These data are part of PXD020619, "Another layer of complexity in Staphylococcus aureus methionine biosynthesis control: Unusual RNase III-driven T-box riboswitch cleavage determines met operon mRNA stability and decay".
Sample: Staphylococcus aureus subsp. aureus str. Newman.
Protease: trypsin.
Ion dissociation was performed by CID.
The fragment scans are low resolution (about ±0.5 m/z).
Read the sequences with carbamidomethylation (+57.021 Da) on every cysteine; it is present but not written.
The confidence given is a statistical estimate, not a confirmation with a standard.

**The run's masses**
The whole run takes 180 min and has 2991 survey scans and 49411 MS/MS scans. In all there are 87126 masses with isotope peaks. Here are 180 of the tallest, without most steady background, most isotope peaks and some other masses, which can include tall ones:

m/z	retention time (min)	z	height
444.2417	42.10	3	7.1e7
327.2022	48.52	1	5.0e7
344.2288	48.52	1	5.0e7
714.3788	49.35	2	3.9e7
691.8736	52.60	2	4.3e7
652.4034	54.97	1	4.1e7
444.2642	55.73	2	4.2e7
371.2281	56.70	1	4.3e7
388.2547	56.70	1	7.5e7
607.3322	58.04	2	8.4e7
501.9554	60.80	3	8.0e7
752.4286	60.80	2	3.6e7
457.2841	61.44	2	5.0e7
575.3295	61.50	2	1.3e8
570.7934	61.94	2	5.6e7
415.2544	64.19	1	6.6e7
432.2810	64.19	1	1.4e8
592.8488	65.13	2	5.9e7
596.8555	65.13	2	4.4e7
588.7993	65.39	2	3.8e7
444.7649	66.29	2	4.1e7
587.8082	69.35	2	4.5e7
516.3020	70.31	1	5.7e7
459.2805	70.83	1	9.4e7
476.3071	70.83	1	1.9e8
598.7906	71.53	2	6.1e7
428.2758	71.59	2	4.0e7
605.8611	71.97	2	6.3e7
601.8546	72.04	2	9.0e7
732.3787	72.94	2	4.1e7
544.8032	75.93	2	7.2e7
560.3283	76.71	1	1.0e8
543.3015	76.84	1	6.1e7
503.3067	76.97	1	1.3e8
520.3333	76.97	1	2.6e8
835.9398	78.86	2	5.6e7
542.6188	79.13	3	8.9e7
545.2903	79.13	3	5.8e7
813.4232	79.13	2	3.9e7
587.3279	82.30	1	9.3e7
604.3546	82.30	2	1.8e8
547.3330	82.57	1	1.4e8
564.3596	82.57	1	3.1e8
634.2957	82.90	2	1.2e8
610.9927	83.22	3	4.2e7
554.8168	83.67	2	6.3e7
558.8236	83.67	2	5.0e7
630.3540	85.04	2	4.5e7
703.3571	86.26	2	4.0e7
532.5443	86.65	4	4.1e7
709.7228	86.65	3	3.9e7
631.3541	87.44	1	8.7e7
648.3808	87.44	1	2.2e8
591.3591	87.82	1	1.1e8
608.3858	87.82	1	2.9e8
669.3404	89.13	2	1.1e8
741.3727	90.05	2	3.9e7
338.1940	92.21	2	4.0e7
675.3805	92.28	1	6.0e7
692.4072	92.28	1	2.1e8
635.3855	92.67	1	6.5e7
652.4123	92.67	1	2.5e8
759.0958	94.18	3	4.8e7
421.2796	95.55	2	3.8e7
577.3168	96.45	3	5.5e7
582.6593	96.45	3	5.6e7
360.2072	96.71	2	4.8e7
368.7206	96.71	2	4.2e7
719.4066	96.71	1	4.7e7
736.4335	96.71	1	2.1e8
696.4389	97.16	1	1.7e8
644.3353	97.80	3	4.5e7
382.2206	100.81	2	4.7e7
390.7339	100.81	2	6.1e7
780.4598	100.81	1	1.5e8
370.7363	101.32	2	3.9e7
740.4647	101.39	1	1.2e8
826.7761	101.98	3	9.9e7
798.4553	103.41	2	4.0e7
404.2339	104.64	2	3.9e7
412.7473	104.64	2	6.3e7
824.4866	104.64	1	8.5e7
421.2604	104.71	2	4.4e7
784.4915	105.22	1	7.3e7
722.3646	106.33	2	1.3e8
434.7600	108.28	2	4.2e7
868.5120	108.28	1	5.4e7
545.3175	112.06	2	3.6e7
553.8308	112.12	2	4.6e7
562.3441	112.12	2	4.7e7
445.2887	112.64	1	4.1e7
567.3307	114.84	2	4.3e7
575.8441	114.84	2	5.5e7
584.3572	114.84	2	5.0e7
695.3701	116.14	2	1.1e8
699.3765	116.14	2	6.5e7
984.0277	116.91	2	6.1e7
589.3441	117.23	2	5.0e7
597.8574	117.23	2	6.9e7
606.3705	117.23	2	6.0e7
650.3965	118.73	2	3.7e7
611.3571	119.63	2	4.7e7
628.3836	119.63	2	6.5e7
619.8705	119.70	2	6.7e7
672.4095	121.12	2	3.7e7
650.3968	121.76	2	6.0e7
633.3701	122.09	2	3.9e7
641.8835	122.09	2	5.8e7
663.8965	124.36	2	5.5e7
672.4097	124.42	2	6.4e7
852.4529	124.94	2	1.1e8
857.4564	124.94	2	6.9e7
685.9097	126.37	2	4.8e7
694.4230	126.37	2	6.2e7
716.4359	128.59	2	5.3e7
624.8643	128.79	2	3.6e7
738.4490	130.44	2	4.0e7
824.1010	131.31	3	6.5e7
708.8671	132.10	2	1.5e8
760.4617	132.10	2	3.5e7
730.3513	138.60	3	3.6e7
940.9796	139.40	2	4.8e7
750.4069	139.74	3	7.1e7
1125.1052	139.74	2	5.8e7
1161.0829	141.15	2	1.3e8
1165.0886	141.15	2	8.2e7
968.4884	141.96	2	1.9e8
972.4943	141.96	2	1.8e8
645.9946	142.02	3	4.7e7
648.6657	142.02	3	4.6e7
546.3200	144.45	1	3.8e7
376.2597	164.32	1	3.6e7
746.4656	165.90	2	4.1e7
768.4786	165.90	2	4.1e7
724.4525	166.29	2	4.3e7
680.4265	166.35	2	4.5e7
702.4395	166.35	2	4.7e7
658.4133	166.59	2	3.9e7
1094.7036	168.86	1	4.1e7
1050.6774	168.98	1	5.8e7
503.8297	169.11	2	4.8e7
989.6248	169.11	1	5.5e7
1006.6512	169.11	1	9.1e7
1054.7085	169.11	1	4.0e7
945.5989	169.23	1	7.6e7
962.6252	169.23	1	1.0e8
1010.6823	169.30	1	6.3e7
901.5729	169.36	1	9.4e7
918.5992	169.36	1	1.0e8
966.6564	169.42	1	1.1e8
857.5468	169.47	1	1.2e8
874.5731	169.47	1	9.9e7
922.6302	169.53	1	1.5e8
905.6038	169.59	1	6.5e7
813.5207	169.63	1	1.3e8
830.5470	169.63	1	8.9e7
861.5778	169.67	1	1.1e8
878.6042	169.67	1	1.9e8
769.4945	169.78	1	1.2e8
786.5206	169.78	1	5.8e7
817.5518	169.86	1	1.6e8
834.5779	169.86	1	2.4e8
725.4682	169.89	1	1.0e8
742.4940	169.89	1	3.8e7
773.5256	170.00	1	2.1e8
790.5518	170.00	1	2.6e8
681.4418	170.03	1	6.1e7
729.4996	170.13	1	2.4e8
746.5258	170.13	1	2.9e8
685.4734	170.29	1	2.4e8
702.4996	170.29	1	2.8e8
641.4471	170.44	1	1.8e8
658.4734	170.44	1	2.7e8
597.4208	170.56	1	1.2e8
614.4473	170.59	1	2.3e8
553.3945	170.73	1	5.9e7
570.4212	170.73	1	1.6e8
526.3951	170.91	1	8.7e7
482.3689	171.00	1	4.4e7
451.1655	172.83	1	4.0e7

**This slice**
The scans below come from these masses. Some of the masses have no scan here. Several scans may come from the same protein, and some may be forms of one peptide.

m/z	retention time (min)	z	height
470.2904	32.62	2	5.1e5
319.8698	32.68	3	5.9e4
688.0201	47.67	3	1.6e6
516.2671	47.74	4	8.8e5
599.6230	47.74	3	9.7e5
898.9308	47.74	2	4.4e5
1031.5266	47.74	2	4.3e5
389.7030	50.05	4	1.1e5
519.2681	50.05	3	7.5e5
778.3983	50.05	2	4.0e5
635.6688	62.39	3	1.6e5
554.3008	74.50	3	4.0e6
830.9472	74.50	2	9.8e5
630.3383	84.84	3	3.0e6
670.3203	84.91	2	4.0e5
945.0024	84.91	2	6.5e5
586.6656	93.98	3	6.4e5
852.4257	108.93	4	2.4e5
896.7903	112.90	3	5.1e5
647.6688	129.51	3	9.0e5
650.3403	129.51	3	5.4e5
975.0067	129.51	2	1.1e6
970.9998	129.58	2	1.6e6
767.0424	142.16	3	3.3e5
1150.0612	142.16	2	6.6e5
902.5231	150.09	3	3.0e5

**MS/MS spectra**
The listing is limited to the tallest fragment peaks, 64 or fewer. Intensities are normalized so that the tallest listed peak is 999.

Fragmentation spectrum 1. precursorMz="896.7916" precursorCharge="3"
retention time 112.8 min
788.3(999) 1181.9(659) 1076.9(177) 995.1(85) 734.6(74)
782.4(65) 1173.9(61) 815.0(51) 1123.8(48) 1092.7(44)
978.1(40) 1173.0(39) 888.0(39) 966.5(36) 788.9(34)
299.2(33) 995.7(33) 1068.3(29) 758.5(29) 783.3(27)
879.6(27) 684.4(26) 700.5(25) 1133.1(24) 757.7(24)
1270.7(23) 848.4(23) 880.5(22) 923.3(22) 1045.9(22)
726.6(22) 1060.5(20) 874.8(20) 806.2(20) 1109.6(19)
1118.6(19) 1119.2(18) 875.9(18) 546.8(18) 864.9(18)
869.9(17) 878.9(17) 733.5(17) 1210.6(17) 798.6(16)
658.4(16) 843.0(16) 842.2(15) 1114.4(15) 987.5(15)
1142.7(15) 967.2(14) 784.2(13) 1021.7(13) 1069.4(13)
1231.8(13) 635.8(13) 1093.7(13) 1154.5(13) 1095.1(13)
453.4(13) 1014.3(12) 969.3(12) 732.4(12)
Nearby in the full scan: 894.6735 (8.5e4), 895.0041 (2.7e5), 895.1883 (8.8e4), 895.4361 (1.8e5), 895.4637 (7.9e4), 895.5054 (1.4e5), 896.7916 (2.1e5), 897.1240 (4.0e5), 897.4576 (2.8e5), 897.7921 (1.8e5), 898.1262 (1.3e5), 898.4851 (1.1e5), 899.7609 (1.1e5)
Peak assignments:
y7 734.6
y9 +FN 995.7
y10 +P 1092.7
y14^2+ 758.5
y15^2+ +L 815.0
y16^2+ +E 879.6
y17^2+ +S 923.3
y19^2+ +GS 995.1
y20^2+ +Y 1076.9
y22^2+ +PI 1181.9
y22^3+ 788.3
b5 700.5
b9 1060.5
b17^2+ 978.1
a2 299.2
y10 M+1 1093.7
Call: YYPIYGSSELGK[Label:13C(6)15N(2)]DDPFNPAIALNK[Label:13C(6)15N(2)]
Estimated confidence: 99%
Source protein: Protein DltD (dltD, A0A0H3K6Z5)

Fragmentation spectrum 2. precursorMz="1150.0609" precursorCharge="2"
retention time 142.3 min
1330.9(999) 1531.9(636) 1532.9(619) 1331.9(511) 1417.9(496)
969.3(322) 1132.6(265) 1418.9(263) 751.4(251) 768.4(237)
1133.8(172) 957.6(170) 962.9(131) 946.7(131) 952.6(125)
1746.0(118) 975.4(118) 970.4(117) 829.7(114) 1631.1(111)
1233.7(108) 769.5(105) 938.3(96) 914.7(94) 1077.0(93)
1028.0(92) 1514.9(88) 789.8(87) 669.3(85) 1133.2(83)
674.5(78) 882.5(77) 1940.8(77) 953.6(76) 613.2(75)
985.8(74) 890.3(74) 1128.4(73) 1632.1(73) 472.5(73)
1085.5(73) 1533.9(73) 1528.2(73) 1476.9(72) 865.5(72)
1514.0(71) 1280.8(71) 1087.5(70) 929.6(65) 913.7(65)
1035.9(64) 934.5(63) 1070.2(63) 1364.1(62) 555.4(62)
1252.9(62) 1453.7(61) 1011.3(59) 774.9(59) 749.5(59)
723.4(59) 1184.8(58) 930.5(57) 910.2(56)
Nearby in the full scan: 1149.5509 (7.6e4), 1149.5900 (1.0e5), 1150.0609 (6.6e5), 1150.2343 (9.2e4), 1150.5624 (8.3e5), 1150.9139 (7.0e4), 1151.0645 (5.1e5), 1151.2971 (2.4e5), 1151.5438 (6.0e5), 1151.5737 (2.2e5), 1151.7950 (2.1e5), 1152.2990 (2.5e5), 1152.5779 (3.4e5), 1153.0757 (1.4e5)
Peak assignments:
y4 472.5
y7 +DLE 829.7
y8 +Q 957.6
y10 +EF 1233.7
y11 +P 1330.9
y12 +S 1417.9
y13 +N 1531.9
y14 +V 1631.1
y16^2+ +FN 946.7
y17^2+ +E 1011.3
b4 555.4
b5 +N 669.3
b6 +V 768.4
b7 +N 882.5
b8 +S 969.3
b16 1940.8
y13-H2O 1514.0
y13-NH3 1514.9
b6-NH3 751.4
b7-NH3 865.5
b8-NH3 952.6
b12-NH3 1453.7
b6 M+1 769.5
b8-NH3 M+1 953.6
b8 M+1 970.4
y11 M+1 1331.9
y12 M+1 1418.9
y13 M+1 1532.9
y14 M+1 1632.1
Call: DYEFNVNSPEFQDLELLVK
Estimated confidence: 99%
Source protein: Protein DltD (dltD, A0A0H3K6Z5)

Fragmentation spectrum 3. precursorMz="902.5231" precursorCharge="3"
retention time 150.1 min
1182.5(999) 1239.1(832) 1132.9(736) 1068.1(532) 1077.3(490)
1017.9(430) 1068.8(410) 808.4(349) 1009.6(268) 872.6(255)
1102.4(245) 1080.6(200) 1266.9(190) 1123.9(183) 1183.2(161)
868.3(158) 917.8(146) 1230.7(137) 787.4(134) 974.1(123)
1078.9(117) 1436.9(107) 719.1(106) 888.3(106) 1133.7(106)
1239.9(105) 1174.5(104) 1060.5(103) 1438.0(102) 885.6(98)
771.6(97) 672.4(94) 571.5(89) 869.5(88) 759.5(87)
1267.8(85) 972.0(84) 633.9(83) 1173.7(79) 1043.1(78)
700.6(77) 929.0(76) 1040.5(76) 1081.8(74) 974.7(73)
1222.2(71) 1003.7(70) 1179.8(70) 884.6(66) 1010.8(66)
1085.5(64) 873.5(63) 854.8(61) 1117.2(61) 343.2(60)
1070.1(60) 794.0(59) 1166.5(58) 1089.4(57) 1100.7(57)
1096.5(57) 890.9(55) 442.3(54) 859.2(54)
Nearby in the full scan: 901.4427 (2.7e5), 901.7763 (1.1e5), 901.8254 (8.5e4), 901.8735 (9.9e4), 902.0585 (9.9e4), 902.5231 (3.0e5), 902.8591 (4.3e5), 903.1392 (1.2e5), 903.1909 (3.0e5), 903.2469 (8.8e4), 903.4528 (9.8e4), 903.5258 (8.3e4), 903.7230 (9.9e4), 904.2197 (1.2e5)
Peak assignments:
y6 700.6
y7 +A 771.6
y9 +HT 1009.6
y10 +A 1080.6
y11 +V 1179.8
y12 +S 1266.9
y12^2+ 633.9
y14 +GI 1436.9
y14^2+ 719.1
y17^2+ +NAI 868.3
y19^2+ +LV 974.1
y20^2+ +S 1017.9
y21^2+ +T 1068.1
y22^2+ +E 1132.9
y23^2+ +V 1182.5
y24^2+ +L 1239.1
b4 442.3
b5 +E 571.5
b6 +T 672.4
b7 +S 759.5
b20^2+ 1003.7
b21^2+ +L 1060.5
b22^2+ +N 1117.2
b24^2+ +LN 1230.7
y17-H2O^2+ 859.2
y8 or b8 872.6
y18^2+ or b18^2+ 917.8
y9 M+1 1010.8
y10 M+1 1081.8
y12 M+1 1267.8
y14 M+1 1438.0
Call: TKLVETSLVNAIGISVAHTALNLNVK
Estimated confidence: 99%
Source protein: Pyruvate kinase (pyk, Q99TG5)

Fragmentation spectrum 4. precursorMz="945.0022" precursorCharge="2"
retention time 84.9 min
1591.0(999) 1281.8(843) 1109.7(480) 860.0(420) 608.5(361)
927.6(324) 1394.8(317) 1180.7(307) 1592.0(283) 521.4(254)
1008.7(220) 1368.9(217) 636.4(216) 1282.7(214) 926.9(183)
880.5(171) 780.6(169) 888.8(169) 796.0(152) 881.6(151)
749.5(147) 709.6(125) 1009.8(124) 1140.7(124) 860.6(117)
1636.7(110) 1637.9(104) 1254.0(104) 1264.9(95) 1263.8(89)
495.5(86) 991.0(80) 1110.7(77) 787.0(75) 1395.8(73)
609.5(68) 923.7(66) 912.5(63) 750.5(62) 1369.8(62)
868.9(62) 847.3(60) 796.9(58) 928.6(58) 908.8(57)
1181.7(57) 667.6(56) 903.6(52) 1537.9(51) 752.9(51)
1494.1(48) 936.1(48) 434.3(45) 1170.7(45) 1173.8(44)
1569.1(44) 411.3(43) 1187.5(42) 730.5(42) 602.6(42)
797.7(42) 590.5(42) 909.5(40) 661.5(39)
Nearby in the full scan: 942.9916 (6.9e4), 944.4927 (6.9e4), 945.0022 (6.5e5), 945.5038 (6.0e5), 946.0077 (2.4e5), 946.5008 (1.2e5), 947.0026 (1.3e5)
Peak assignments:
y3 +MQR 434.3
y4 +S 521.4
y5 +D 636.4
y6 +L 749.5
y7 +M 880.5
y8 +Q 1008.7
y9 +T 1109.7
y10 +A 1180.7
y11 +T 1281.8
y12 +I 1394.8
y14 +PV 1591.0
y14^2+ 796.0
y15^2+ +K 860.0
y16^2+ +G 888.8
b5 495.5
b6 +I 608.5
b7 +T 709.6
b8 +A 780.6
b11 +TQM 1140.7
b12 +L 1254.0
b13 +D 1368.9
y14-H2O^2+ 787.0
b6-H2O 590.5
b15-H2O 1569.1
parent-H2O^2+ 936.1
b6 M+1 609.5
y6 M+1 750.5
y9 M+1 1110.7
y10 M+1 1181.7
y11 M+1 1282.7
b13 M+1 1369.8
y12 M+1 1395.8
y14 M+1 1592.0
Call: LGKPVITATQMLDSMQR
Estimated confidence: 99%
Source protein: Pyruvate kinase (pyk, Q99TG5)

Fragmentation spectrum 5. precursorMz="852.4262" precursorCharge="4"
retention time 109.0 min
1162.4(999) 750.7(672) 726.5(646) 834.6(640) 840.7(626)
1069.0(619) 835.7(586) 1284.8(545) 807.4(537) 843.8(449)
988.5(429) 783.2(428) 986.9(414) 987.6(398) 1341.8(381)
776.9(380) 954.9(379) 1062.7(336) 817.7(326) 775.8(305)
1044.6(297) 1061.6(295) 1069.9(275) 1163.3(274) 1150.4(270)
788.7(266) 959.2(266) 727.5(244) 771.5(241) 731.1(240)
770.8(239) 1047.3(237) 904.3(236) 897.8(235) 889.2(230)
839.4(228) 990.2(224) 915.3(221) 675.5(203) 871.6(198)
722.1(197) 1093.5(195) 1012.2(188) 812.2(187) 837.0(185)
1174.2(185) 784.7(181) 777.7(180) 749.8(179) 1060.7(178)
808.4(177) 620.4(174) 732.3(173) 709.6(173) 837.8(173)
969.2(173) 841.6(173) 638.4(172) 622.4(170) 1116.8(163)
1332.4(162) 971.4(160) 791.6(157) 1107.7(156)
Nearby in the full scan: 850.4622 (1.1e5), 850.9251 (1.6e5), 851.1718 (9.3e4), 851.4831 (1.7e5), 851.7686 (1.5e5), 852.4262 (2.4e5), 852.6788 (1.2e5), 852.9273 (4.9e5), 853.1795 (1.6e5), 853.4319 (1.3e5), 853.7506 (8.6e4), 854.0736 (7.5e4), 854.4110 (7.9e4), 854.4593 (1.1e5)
Peak assignments:
y7 726.5
y8 +N 840.7
y9 +F 987.6
y13^2+ 722.1
y15^2+ +LG 807.4
y16^2+ +E 871.6
y17^2+ +S 915.3
y19^2+ +GS 986.9
y20^2+ +Y 1069.0
y22^3+ +PI 783.2
b8 1061.6
b16^2+ 954.9
b18^2+ +GK 1047.3
b20^2+ +DD 1162.4
b26^3+ 988.5
y21^3+ or y14^2+ 750.7
b8-NH3 or y28^3+ 1044.6
y7 M+1 727.5
y8 M+1 841.6
Call: LYESNKYYPIYGSSELGKDDPFNPAIALNK
Estimated confidence: 99%
Source protein: Protein DltD (dltD, A0A0H3K6Z5)

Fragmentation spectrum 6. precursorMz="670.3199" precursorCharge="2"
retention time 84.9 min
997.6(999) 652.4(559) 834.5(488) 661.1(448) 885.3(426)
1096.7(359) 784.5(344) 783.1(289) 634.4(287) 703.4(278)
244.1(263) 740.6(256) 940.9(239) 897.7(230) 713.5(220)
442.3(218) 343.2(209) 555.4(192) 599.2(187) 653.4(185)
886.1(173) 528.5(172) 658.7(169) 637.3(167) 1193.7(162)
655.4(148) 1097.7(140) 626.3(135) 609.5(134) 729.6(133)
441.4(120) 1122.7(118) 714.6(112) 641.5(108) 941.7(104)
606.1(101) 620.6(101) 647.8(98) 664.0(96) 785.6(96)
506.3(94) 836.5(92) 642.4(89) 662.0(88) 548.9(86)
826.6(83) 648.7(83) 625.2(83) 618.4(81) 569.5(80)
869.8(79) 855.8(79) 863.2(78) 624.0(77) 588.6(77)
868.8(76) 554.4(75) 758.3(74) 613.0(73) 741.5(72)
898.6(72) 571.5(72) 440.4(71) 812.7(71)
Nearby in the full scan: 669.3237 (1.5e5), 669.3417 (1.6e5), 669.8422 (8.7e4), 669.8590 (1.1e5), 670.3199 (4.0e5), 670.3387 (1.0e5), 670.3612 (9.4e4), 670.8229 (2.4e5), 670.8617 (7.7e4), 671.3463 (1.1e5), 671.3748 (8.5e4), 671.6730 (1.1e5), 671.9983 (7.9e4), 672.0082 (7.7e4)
Peak assignments:
y5 588.6
y6 +D 703.4
y7 +M 834.5
y8 +Y 997.6
y9 +V 1096.7
y9^2+ 548.9
b2 +GW 244.1
b3 +V 343.2
b4 +Y 506.3
b5 +M 637.3
b9 1122.7
b10 +A 1193.7
y4-H2O 441.4
y4-NH3 442.3
y5-NH3 571.5
b7-H2O 863.2
parent-H2O^2+ 661.1
y9 M+1 1097.7
Call: GWVYMDEQIAK
Estimated confidence: 99%
Source protein: Protein DltD (dltD, A0A0H3K6Z5)

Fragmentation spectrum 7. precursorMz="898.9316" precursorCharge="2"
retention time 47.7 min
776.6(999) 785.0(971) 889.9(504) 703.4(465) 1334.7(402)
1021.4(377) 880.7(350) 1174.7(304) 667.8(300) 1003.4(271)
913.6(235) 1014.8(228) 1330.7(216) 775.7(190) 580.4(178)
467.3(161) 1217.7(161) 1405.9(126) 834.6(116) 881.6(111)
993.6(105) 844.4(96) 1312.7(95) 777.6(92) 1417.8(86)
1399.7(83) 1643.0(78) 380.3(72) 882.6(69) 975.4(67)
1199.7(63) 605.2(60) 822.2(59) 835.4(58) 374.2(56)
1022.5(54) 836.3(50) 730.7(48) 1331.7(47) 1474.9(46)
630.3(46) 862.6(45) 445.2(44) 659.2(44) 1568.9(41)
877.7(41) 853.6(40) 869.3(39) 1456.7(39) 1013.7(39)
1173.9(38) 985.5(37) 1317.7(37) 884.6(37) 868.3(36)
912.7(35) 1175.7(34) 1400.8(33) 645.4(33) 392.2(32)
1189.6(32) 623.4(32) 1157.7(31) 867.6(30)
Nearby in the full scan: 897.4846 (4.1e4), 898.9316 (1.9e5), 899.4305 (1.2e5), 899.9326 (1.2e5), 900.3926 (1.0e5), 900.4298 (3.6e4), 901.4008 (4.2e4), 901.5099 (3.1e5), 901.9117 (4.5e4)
Peak assignments:
y4 380.3
y5 +S 467.3
y6 +L 580.4
y8 +PV 776.6
y9 +H 913.6
y10 +T 1014.8
y11 +C 1174.7
y12 +C 1334.7
y12^2+ 667.8
y13 +A 1405.9
y13^2+ 703.4
y14 +Y 1568.9
y14^2+ 785.0
y15^2+ +V 834.6
b3 +EVY 392.2
b5 +AC 623.4
b7 +CT 884.6
b8 +H 1021.4
b10 +PV 1217.7
b11 +L 1330.7
b12 +S 1417.8
b13 +G 1474.9
b15 +PA 1643.0
y11-NH3 1157.7
y12-NH3 1317.7
b3-H2O 374.2
b4-H2O 445.2
b5-H2O 605.2
b8-H2O 1003.4
b10-H2O 1199.7
b11-H2O 1312.7
b12-H2O 1399.7
b13-H2O 1456.7
a8 993.6
a10 1189.6
parent-H2O^2+ 889.9
y8 M+1 777.6
b8 M+1 1022.5
y11 M+1 1175.7
b11 M+1 1331.7
b12-H2O M+1 1400.8
Call: EVYACCTHPVLSGPAK[Label:13C(6)15N(2)]
Estimated confidence: 99%
Source protein: Ribose-phosphate pyrophosphokinase (prs, P65236)

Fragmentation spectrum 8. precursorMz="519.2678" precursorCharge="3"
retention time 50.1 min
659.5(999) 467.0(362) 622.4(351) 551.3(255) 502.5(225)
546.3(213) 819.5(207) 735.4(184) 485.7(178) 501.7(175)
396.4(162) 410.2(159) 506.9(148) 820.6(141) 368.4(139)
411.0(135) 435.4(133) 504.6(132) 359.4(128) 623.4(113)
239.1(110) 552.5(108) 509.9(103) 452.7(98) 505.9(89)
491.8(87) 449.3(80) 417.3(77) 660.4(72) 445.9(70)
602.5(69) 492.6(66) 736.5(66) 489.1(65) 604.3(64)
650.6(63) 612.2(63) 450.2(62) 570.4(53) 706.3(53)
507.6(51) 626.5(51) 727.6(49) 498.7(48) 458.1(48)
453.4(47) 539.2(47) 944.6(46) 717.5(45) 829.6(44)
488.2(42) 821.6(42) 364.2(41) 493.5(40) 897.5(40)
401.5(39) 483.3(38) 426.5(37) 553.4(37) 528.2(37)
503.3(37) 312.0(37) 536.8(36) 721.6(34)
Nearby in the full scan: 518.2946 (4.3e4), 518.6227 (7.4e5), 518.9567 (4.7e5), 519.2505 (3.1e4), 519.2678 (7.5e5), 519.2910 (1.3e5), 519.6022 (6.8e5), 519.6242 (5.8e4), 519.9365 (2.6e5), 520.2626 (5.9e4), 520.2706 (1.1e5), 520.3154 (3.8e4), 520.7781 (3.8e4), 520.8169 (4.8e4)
Peak assignments:
y3 +LER 417.3
y4 +E 546.3
y7 +GII 829.6
y8 +D 944.6
y10^2+ +MK 602.5
y12^3+ +HN 485.7
b2 +TH 239.1
b5 +NMK 612.2
b6^2+ +D 364.2
b8 +GI 897.5
b8^2+ 449.3
b9^2+ +I 505.9
b10^2+ +E 570.4
y5 or y11^2+ 659.5
Call: THNMKDGIIELER
Estimated confidence: 99%
Source protein: Pyruvate kinase (pyk, Q99TG5)

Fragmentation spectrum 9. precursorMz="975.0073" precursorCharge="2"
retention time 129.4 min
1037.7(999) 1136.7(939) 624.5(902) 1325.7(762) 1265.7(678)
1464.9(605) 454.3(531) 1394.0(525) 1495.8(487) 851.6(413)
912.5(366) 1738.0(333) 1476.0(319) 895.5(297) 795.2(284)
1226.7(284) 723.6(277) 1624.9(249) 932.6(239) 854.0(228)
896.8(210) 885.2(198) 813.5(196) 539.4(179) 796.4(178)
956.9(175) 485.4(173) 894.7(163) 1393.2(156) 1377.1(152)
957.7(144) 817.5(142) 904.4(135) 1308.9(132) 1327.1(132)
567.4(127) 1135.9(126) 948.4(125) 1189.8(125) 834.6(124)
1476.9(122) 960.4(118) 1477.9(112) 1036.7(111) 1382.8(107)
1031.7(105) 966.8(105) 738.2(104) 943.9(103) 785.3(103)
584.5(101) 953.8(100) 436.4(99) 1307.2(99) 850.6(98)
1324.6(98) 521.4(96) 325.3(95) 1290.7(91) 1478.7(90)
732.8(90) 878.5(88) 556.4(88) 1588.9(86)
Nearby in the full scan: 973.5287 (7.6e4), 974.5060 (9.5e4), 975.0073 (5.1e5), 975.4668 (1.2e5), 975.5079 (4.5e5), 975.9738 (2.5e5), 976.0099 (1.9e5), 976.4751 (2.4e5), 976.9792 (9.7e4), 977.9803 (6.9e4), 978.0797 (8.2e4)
Peak assignments:
y3 +LGK[Label:13C(6)15N(2)] 325.3
y4 +E 454.3
y5 +I 567.4
y6 +G 624.5
y7 +V 723.6
y8 +Q 851.6
y10 +AD 1037.7
y11 +V 1136.7
y12 +E 1265.7
y13 +Q 1394.0
y14 +A 1464.9
b5 485.4
b6 +A 556.4
b8 +QE 813.5
b9 +V 912.5
b12 +ADQ 1226.7
b13 +V 1325.7
b14 +G 1382.8
b15 +I 1495.8
b16 +E 1624.9
b17 +L 1738.0
y4-H2O 436.4
y8-NH3 834.6
b6-NH3 539.4
b8-NH3 796.4
b9-NH3 895.5
Call: GNEALAQEVADQVGIELGK[Label:13C(6)15N(2)]
Estimated confidence: 99%
Source protein: Ribose-phosphate pyrophosphokinase (prs, P65236)

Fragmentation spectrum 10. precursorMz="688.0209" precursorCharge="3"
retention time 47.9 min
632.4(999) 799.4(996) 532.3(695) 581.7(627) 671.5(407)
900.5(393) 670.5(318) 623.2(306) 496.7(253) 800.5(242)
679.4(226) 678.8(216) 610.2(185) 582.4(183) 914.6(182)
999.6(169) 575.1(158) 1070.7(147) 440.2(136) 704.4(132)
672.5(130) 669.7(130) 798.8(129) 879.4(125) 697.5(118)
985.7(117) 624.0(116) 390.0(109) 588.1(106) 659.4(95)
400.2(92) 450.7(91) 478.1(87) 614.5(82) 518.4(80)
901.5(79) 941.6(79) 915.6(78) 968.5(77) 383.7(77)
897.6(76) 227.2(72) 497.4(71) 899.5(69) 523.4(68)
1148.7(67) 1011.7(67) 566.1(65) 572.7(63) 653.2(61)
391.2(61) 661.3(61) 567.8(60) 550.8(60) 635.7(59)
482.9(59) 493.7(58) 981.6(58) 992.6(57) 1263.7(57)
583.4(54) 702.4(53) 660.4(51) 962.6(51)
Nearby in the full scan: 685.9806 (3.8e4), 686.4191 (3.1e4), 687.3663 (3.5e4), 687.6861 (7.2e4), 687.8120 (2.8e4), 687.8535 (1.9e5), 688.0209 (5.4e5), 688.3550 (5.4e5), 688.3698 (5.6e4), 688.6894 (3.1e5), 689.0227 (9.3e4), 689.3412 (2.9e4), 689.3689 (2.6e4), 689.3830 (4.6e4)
Peak assignments:
y6 702.4
y7 +P 799.4
y7^2+ 400.2
y8 +T 900.5
y8^2+ 450.7
y9 +V 999.6
y10 +A 1070.7
b6^2+ 383.7
b7 +I 879.4
b7^2+ 440.2
b8 +I 992.6
b9^2+ +A 532.3
b10^2+ +V 581.7
b11 +T 1263.7
b11^2+ 632.4
y9-H2O 981.6
y13-H2O^2+ 697.5
b9-H2O^2+ 523.4
y7 M+1 800.5
y8 M+1 901.5
Call: YR[Label:13C(6)15N(4)]PHSDIIAVTPSEETAR[Label:13C(6)15N(4)]
Estimated confidence: 90%
Source protein: Pyruvate kinase (pyk, Q99TG5)

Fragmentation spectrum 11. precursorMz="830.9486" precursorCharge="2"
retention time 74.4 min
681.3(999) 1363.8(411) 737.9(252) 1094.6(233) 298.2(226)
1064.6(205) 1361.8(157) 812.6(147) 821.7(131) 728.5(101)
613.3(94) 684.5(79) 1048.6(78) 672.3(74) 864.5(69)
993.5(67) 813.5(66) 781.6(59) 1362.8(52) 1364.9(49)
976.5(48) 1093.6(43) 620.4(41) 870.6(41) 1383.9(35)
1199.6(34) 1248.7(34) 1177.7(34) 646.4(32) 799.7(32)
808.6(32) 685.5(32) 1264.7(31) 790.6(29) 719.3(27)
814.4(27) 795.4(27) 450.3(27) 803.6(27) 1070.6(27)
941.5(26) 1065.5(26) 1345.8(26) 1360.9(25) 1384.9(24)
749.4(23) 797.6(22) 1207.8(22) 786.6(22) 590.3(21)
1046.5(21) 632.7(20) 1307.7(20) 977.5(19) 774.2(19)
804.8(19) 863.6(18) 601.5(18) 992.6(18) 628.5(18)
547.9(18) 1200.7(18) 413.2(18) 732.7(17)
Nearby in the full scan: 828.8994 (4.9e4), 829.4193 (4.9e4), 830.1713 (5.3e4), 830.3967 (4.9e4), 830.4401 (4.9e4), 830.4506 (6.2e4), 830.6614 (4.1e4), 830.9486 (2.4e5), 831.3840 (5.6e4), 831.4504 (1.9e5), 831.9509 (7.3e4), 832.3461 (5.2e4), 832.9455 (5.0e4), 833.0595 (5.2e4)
Peak assignments:
y2 +IR[Label:13C(6)15N(4)] 298.2
y3 +D 413.2
y5 +AE 613.3
y6 +D 728.5
y7 +K[Label:13C(6)15N(2)] 864.5
y8 +E 993.5
y9 +T 1094.6
y10 +I 1207.8
y11 +G 1264.7
y12 +P 1361.8
y12^2+ 681.3
y13^2+ +L 737.9
y14^2+ +S 781.6
b8 797.6
b10 +K[Label:13C(6)15N(2)]D 1048.6
b12 +AE 1248.7
b13 +D 1363.8
y8-NH3 976.5
b13-H2O 1345.8
parent-H2O^2+ 821.7
y8-NH3 M+1 977.5
y12 M+1 1362.8
b13 M+1 1364.9
Call: VSLPGITEK[Label:13C(6)15N(2)]DAEDIR[Label:13C(6)15N(4)]
Estimated confidence: 99%
Source protein: Pyruvate kinase (pyk, Q99TG5)

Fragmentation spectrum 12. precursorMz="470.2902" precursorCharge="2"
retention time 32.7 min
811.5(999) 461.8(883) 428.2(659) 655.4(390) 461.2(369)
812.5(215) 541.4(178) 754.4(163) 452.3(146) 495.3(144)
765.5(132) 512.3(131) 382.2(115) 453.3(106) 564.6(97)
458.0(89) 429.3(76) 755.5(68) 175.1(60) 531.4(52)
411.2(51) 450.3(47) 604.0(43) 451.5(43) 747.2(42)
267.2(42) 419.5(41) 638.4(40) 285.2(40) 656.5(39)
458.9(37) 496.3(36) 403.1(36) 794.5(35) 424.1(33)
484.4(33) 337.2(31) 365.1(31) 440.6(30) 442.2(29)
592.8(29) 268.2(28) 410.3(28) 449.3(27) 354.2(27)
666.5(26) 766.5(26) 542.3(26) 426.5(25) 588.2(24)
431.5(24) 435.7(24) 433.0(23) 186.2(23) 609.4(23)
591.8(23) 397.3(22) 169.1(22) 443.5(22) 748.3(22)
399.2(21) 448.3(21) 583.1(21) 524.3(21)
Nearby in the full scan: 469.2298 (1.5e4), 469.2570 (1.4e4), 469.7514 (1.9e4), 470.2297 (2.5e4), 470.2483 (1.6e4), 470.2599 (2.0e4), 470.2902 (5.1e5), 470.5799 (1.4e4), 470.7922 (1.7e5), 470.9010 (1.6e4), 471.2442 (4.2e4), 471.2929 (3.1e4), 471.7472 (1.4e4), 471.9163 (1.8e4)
Peak assignments:
y1 +R 175.1
y4 +PGV 428.2
y5 +L 541.4
y6 +N 655.4
y7 +V 754.4
y8 +G 811.5
b2 +KG 186.2
b3 +V 285.2
b4 +N 399.2
b5 +L 512.3
b6 +P 609.4
b7 +G 666.5
b8 +V 765.5
y5-NH3 524.3
b2-NH3 169.1
b3-H2O 267.2
b4-NH3 382.2
b5-NH3 495.3
parent-H2O^2+ 461.2
y4 M+1 429.3
b5-NH3 M+1 496.3
y5 M+1 542.3
y6 M+1 656.5
y7 M+1 755.5
b8 M+1 766.5
y8 M+1 812.5
Call: KGVNLPGVR
Estimated confidence: 99%
Source protein: Pyruvate kinase (pyk, Q99TG5)

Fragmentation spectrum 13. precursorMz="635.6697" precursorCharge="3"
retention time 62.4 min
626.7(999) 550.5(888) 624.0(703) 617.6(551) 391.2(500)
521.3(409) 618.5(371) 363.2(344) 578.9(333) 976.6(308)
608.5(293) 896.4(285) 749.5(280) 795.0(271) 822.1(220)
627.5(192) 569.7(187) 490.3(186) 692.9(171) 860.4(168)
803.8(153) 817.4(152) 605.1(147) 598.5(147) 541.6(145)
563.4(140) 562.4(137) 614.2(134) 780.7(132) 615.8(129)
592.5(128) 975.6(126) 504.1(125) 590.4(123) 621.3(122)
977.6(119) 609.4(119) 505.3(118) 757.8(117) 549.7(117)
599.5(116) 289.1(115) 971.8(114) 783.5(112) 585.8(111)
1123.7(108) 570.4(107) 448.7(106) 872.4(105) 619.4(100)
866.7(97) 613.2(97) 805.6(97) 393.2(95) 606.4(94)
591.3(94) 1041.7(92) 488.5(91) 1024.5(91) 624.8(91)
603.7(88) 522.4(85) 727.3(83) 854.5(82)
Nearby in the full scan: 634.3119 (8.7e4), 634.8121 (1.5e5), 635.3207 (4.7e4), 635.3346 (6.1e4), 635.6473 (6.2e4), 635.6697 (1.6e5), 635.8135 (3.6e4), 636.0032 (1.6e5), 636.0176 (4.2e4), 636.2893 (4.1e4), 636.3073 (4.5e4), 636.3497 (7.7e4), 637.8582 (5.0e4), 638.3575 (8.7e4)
Compared with scan 4, the neutral mass is about 16.00 Da heavier. Shared peaks include scan 4's b6, b8, y4 and y6. Moved by the same mass: that scan's y7 to 896.4, y8 to 1024.5.
Peak assignments:
y4 521.3
y6 +LD 749.5
y7 +M[Oxidation] 896.4
y8 +Q 1024.5
y9^2+ +T 563.4
b6 608.5
b8 +TA 780.7
b8^2+ 391.2
b10^2+ +TQ 505.3
b11^2+ +M[Oxidation] 578.9
b13^2+ +LD 692.9
b12-H2O^2+ 626.7
y4 M+1 522.4
b6 M+1 609.4
Call: LGKPVITATQM[Oxidation]LDSMQR
Estimated confidence: 99%
Source protein: Pyruvate kinase (pyk, Q99TG5)

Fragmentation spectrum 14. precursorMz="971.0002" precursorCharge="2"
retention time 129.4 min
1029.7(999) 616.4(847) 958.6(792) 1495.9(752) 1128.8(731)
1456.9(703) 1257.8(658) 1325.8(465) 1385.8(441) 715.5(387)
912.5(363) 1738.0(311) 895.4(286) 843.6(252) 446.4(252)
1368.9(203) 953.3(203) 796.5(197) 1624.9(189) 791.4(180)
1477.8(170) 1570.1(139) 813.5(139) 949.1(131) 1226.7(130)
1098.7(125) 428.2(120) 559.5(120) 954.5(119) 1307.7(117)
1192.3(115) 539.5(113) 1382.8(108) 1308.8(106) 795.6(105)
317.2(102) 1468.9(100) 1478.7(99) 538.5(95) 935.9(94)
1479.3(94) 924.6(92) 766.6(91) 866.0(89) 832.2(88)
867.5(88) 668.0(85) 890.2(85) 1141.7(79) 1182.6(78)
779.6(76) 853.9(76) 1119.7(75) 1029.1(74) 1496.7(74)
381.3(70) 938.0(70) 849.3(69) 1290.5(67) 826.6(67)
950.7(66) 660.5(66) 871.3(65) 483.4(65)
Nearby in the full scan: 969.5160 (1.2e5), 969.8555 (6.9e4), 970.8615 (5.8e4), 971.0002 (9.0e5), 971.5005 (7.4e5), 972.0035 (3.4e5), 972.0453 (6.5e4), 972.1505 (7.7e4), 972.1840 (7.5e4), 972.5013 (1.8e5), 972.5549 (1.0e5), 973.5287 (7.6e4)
Against scan 9, the neutral mass is about 8.01 Da lighter. Recurring here: that scan's b8, b9, b12, b13, b14, b15, b16 and b17. Shifted by that mass: scan 9's y3 to 317.2, y4 to 446.4, y5 to 559.5, y6 to 616.4, y7 to 715.5.
Peak assignments:
y3 +LGK 317.2
y4 +E 446.4
y5 +I 559.5
y6 +G 616.4
y7 +V 715.5
y8 +Q 843.6
y9 +D 958.6
y10 +A 1029.7
y11 +V 1128.8
y12 +E 1257.8
y13 +Q 1385.8
y14 +A 1456.9
y15 +L 1570.1
b8 813.5
b9 +V 912.5
b11 +AD 1098.7
b12 +Q 1226.7
b13 +V 1325.8
b14 +G 1382.8
b15 +I 1495.9
b16 +E 1624.9
b17 +L 1738.0
y8-NH3 826.6
y13-NH3 1368.9
b6-H2O 538.5
b6-NH3 539.5
b8-H2O 795.6
b8-NH3 796.5
b13-H2O 1307.7
b15-H2O 1477.8
b13-H2O M+1 1308.8
b15-H2O M+1 1478.7
b15 M+1 1496.7
Call: GNEALAQEVADQVGIELGK
Estimated confidence: 99%
Source protein: Ribose-phosphate pyrophosphokinase (prs, P65236)

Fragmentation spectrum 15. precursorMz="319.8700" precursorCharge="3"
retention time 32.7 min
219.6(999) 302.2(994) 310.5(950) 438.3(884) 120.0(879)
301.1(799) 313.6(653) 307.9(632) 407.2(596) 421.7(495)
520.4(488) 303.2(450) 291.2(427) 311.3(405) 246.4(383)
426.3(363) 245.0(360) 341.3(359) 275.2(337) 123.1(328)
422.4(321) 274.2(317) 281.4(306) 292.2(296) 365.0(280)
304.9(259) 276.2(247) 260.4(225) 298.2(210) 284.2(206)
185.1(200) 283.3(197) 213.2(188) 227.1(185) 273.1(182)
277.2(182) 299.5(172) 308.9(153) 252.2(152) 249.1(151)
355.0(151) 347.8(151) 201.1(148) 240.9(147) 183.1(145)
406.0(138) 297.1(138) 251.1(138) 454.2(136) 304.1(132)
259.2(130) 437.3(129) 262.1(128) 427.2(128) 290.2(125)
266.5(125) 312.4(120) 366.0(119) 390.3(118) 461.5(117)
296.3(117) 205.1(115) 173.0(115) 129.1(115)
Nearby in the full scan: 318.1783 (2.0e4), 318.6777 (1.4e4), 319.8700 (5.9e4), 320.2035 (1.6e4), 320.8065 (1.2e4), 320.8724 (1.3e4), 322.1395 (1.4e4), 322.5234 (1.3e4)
Peak assignments:
y1 +R[Label:13C(6)15N(4)] 185.1
y2 +V 284.2
y3 +G 341.3
y4 +P 438.3
y4^2+ 219.6
b4 407.2
b5 +L 520.4
Call: K[Label:13C(6)15N(2)]GVNLPGVR[Label:13C(6)15N(4)]
Estimated confidence: 98%
Source protein: Pyruvate kinase (pyk, Q99TG5)

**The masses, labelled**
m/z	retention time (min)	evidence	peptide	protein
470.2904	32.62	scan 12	KGVNLPGVR	pyk
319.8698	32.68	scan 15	K[Label:13C(6)15N(2)]GVNLPGVR[Label:13C(6)15N(4)]	pyk
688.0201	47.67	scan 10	YR[Label:13C(6)15N(4)]PHSDIIAVTPSEETAR[Label:13C(6)15N(4)]	pyk
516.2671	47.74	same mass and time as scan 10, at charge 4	YR[Label:13C(6)15N(4)]PHSDIIAVTPSEETAR[Label:13C(6)15N(4)]	pyk
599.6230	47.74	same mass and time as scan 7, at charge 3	EVYACCTHPVLSGPAK[Label:13C(6)15N(2)]	prs
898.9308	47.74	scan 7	EVYACCTHPVLSGPAK[Label:13C(6)15N(2)]	prs
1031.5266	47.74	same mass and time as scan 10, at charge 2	YR[Label:13C(6)15N(4)]PHSDIIAVTPSEETAR[Label:13C(6)15N(4)]	pyk
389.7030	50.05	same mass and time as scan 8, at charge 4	THNMKDGIIELER	pyk
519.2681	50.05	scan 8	THNMKDGIIELER	pyk
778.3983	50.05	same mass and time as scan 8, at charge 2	THNMKDGIIELER	pyk
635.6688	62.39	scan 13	LGKPVITATQM[Oxidation]LDSMQR	pyk
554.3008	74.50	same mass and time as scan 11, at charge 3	VSLPGITEK[Label:13C(6)15N(2)]DAEDIR[Label:13C(6)15N(4)]	pyk
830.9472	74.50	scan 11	VSLPGITEK[Label:13C(6)15N(2)]DAEDIR[Label:13C(6)15N(4)]	pyk
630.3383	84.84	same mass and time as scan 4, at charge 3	LGKPVITATQMLDSMQR	pyk
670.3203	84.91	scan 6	GWVYMDEQIAK	dltD
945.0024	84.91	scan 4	LGKPVITATQMLDSMQR	pyk
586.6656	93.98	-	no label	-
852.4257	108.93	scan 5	LYESNKYYPIYGSSELGKDDPFNPAIALNK	dltD
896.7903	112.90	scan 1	YYPIYGSSELGK[Label:13C(6)15N(2)]DDPFNPAIALNK[Label:13C(6)15N(2)]	dltD
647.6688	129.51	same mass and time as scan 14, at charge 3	GNEALAQEVADQVGIELGK	prs
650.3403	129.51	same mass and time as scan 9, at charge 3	GNEALAQEVADQVGIELGK[Label:13C(6)15N(2)]	prs
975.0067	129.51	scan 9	GNEALAQEVADQVGIELGK[Label:13C(6)15N(2)]	prs
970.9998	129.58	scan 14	GNEALAQEVADQVGIELGK	prs
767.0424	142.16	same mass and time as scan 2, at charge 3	DYEFNVNSPEFQDLELLVK	dltD
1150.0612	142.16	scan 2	DYEFNVNSPEFQDLELLVK	dltD
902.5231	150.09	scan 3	TKLVETSLVNAIGISVAHTALNLNVK	pyk

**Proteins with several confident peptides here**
- Scans 1, 2, 5 and 6: 4 peptides of Protein DltD (dltD, A0A0H3K6Z5). These scans cover residues 57-86, 276-294 and 366-376 of its 391 residues.
- Scans 3, 4, 8, 10, 11, 12, 13 and 15: 6 peptides of Pyruvate kinase (pyk, Q99TG5). These scans cover residues 74-86, 156-179, 269-285, 348-373 and 391-408 of its 585 residues.
- Scans 7, 9 and 14: 2 peptides of Ribose-phosphate pyrophosphokinase (prs, P65236). These scans cover residues 18-36 and 251-266 of its 321 residues.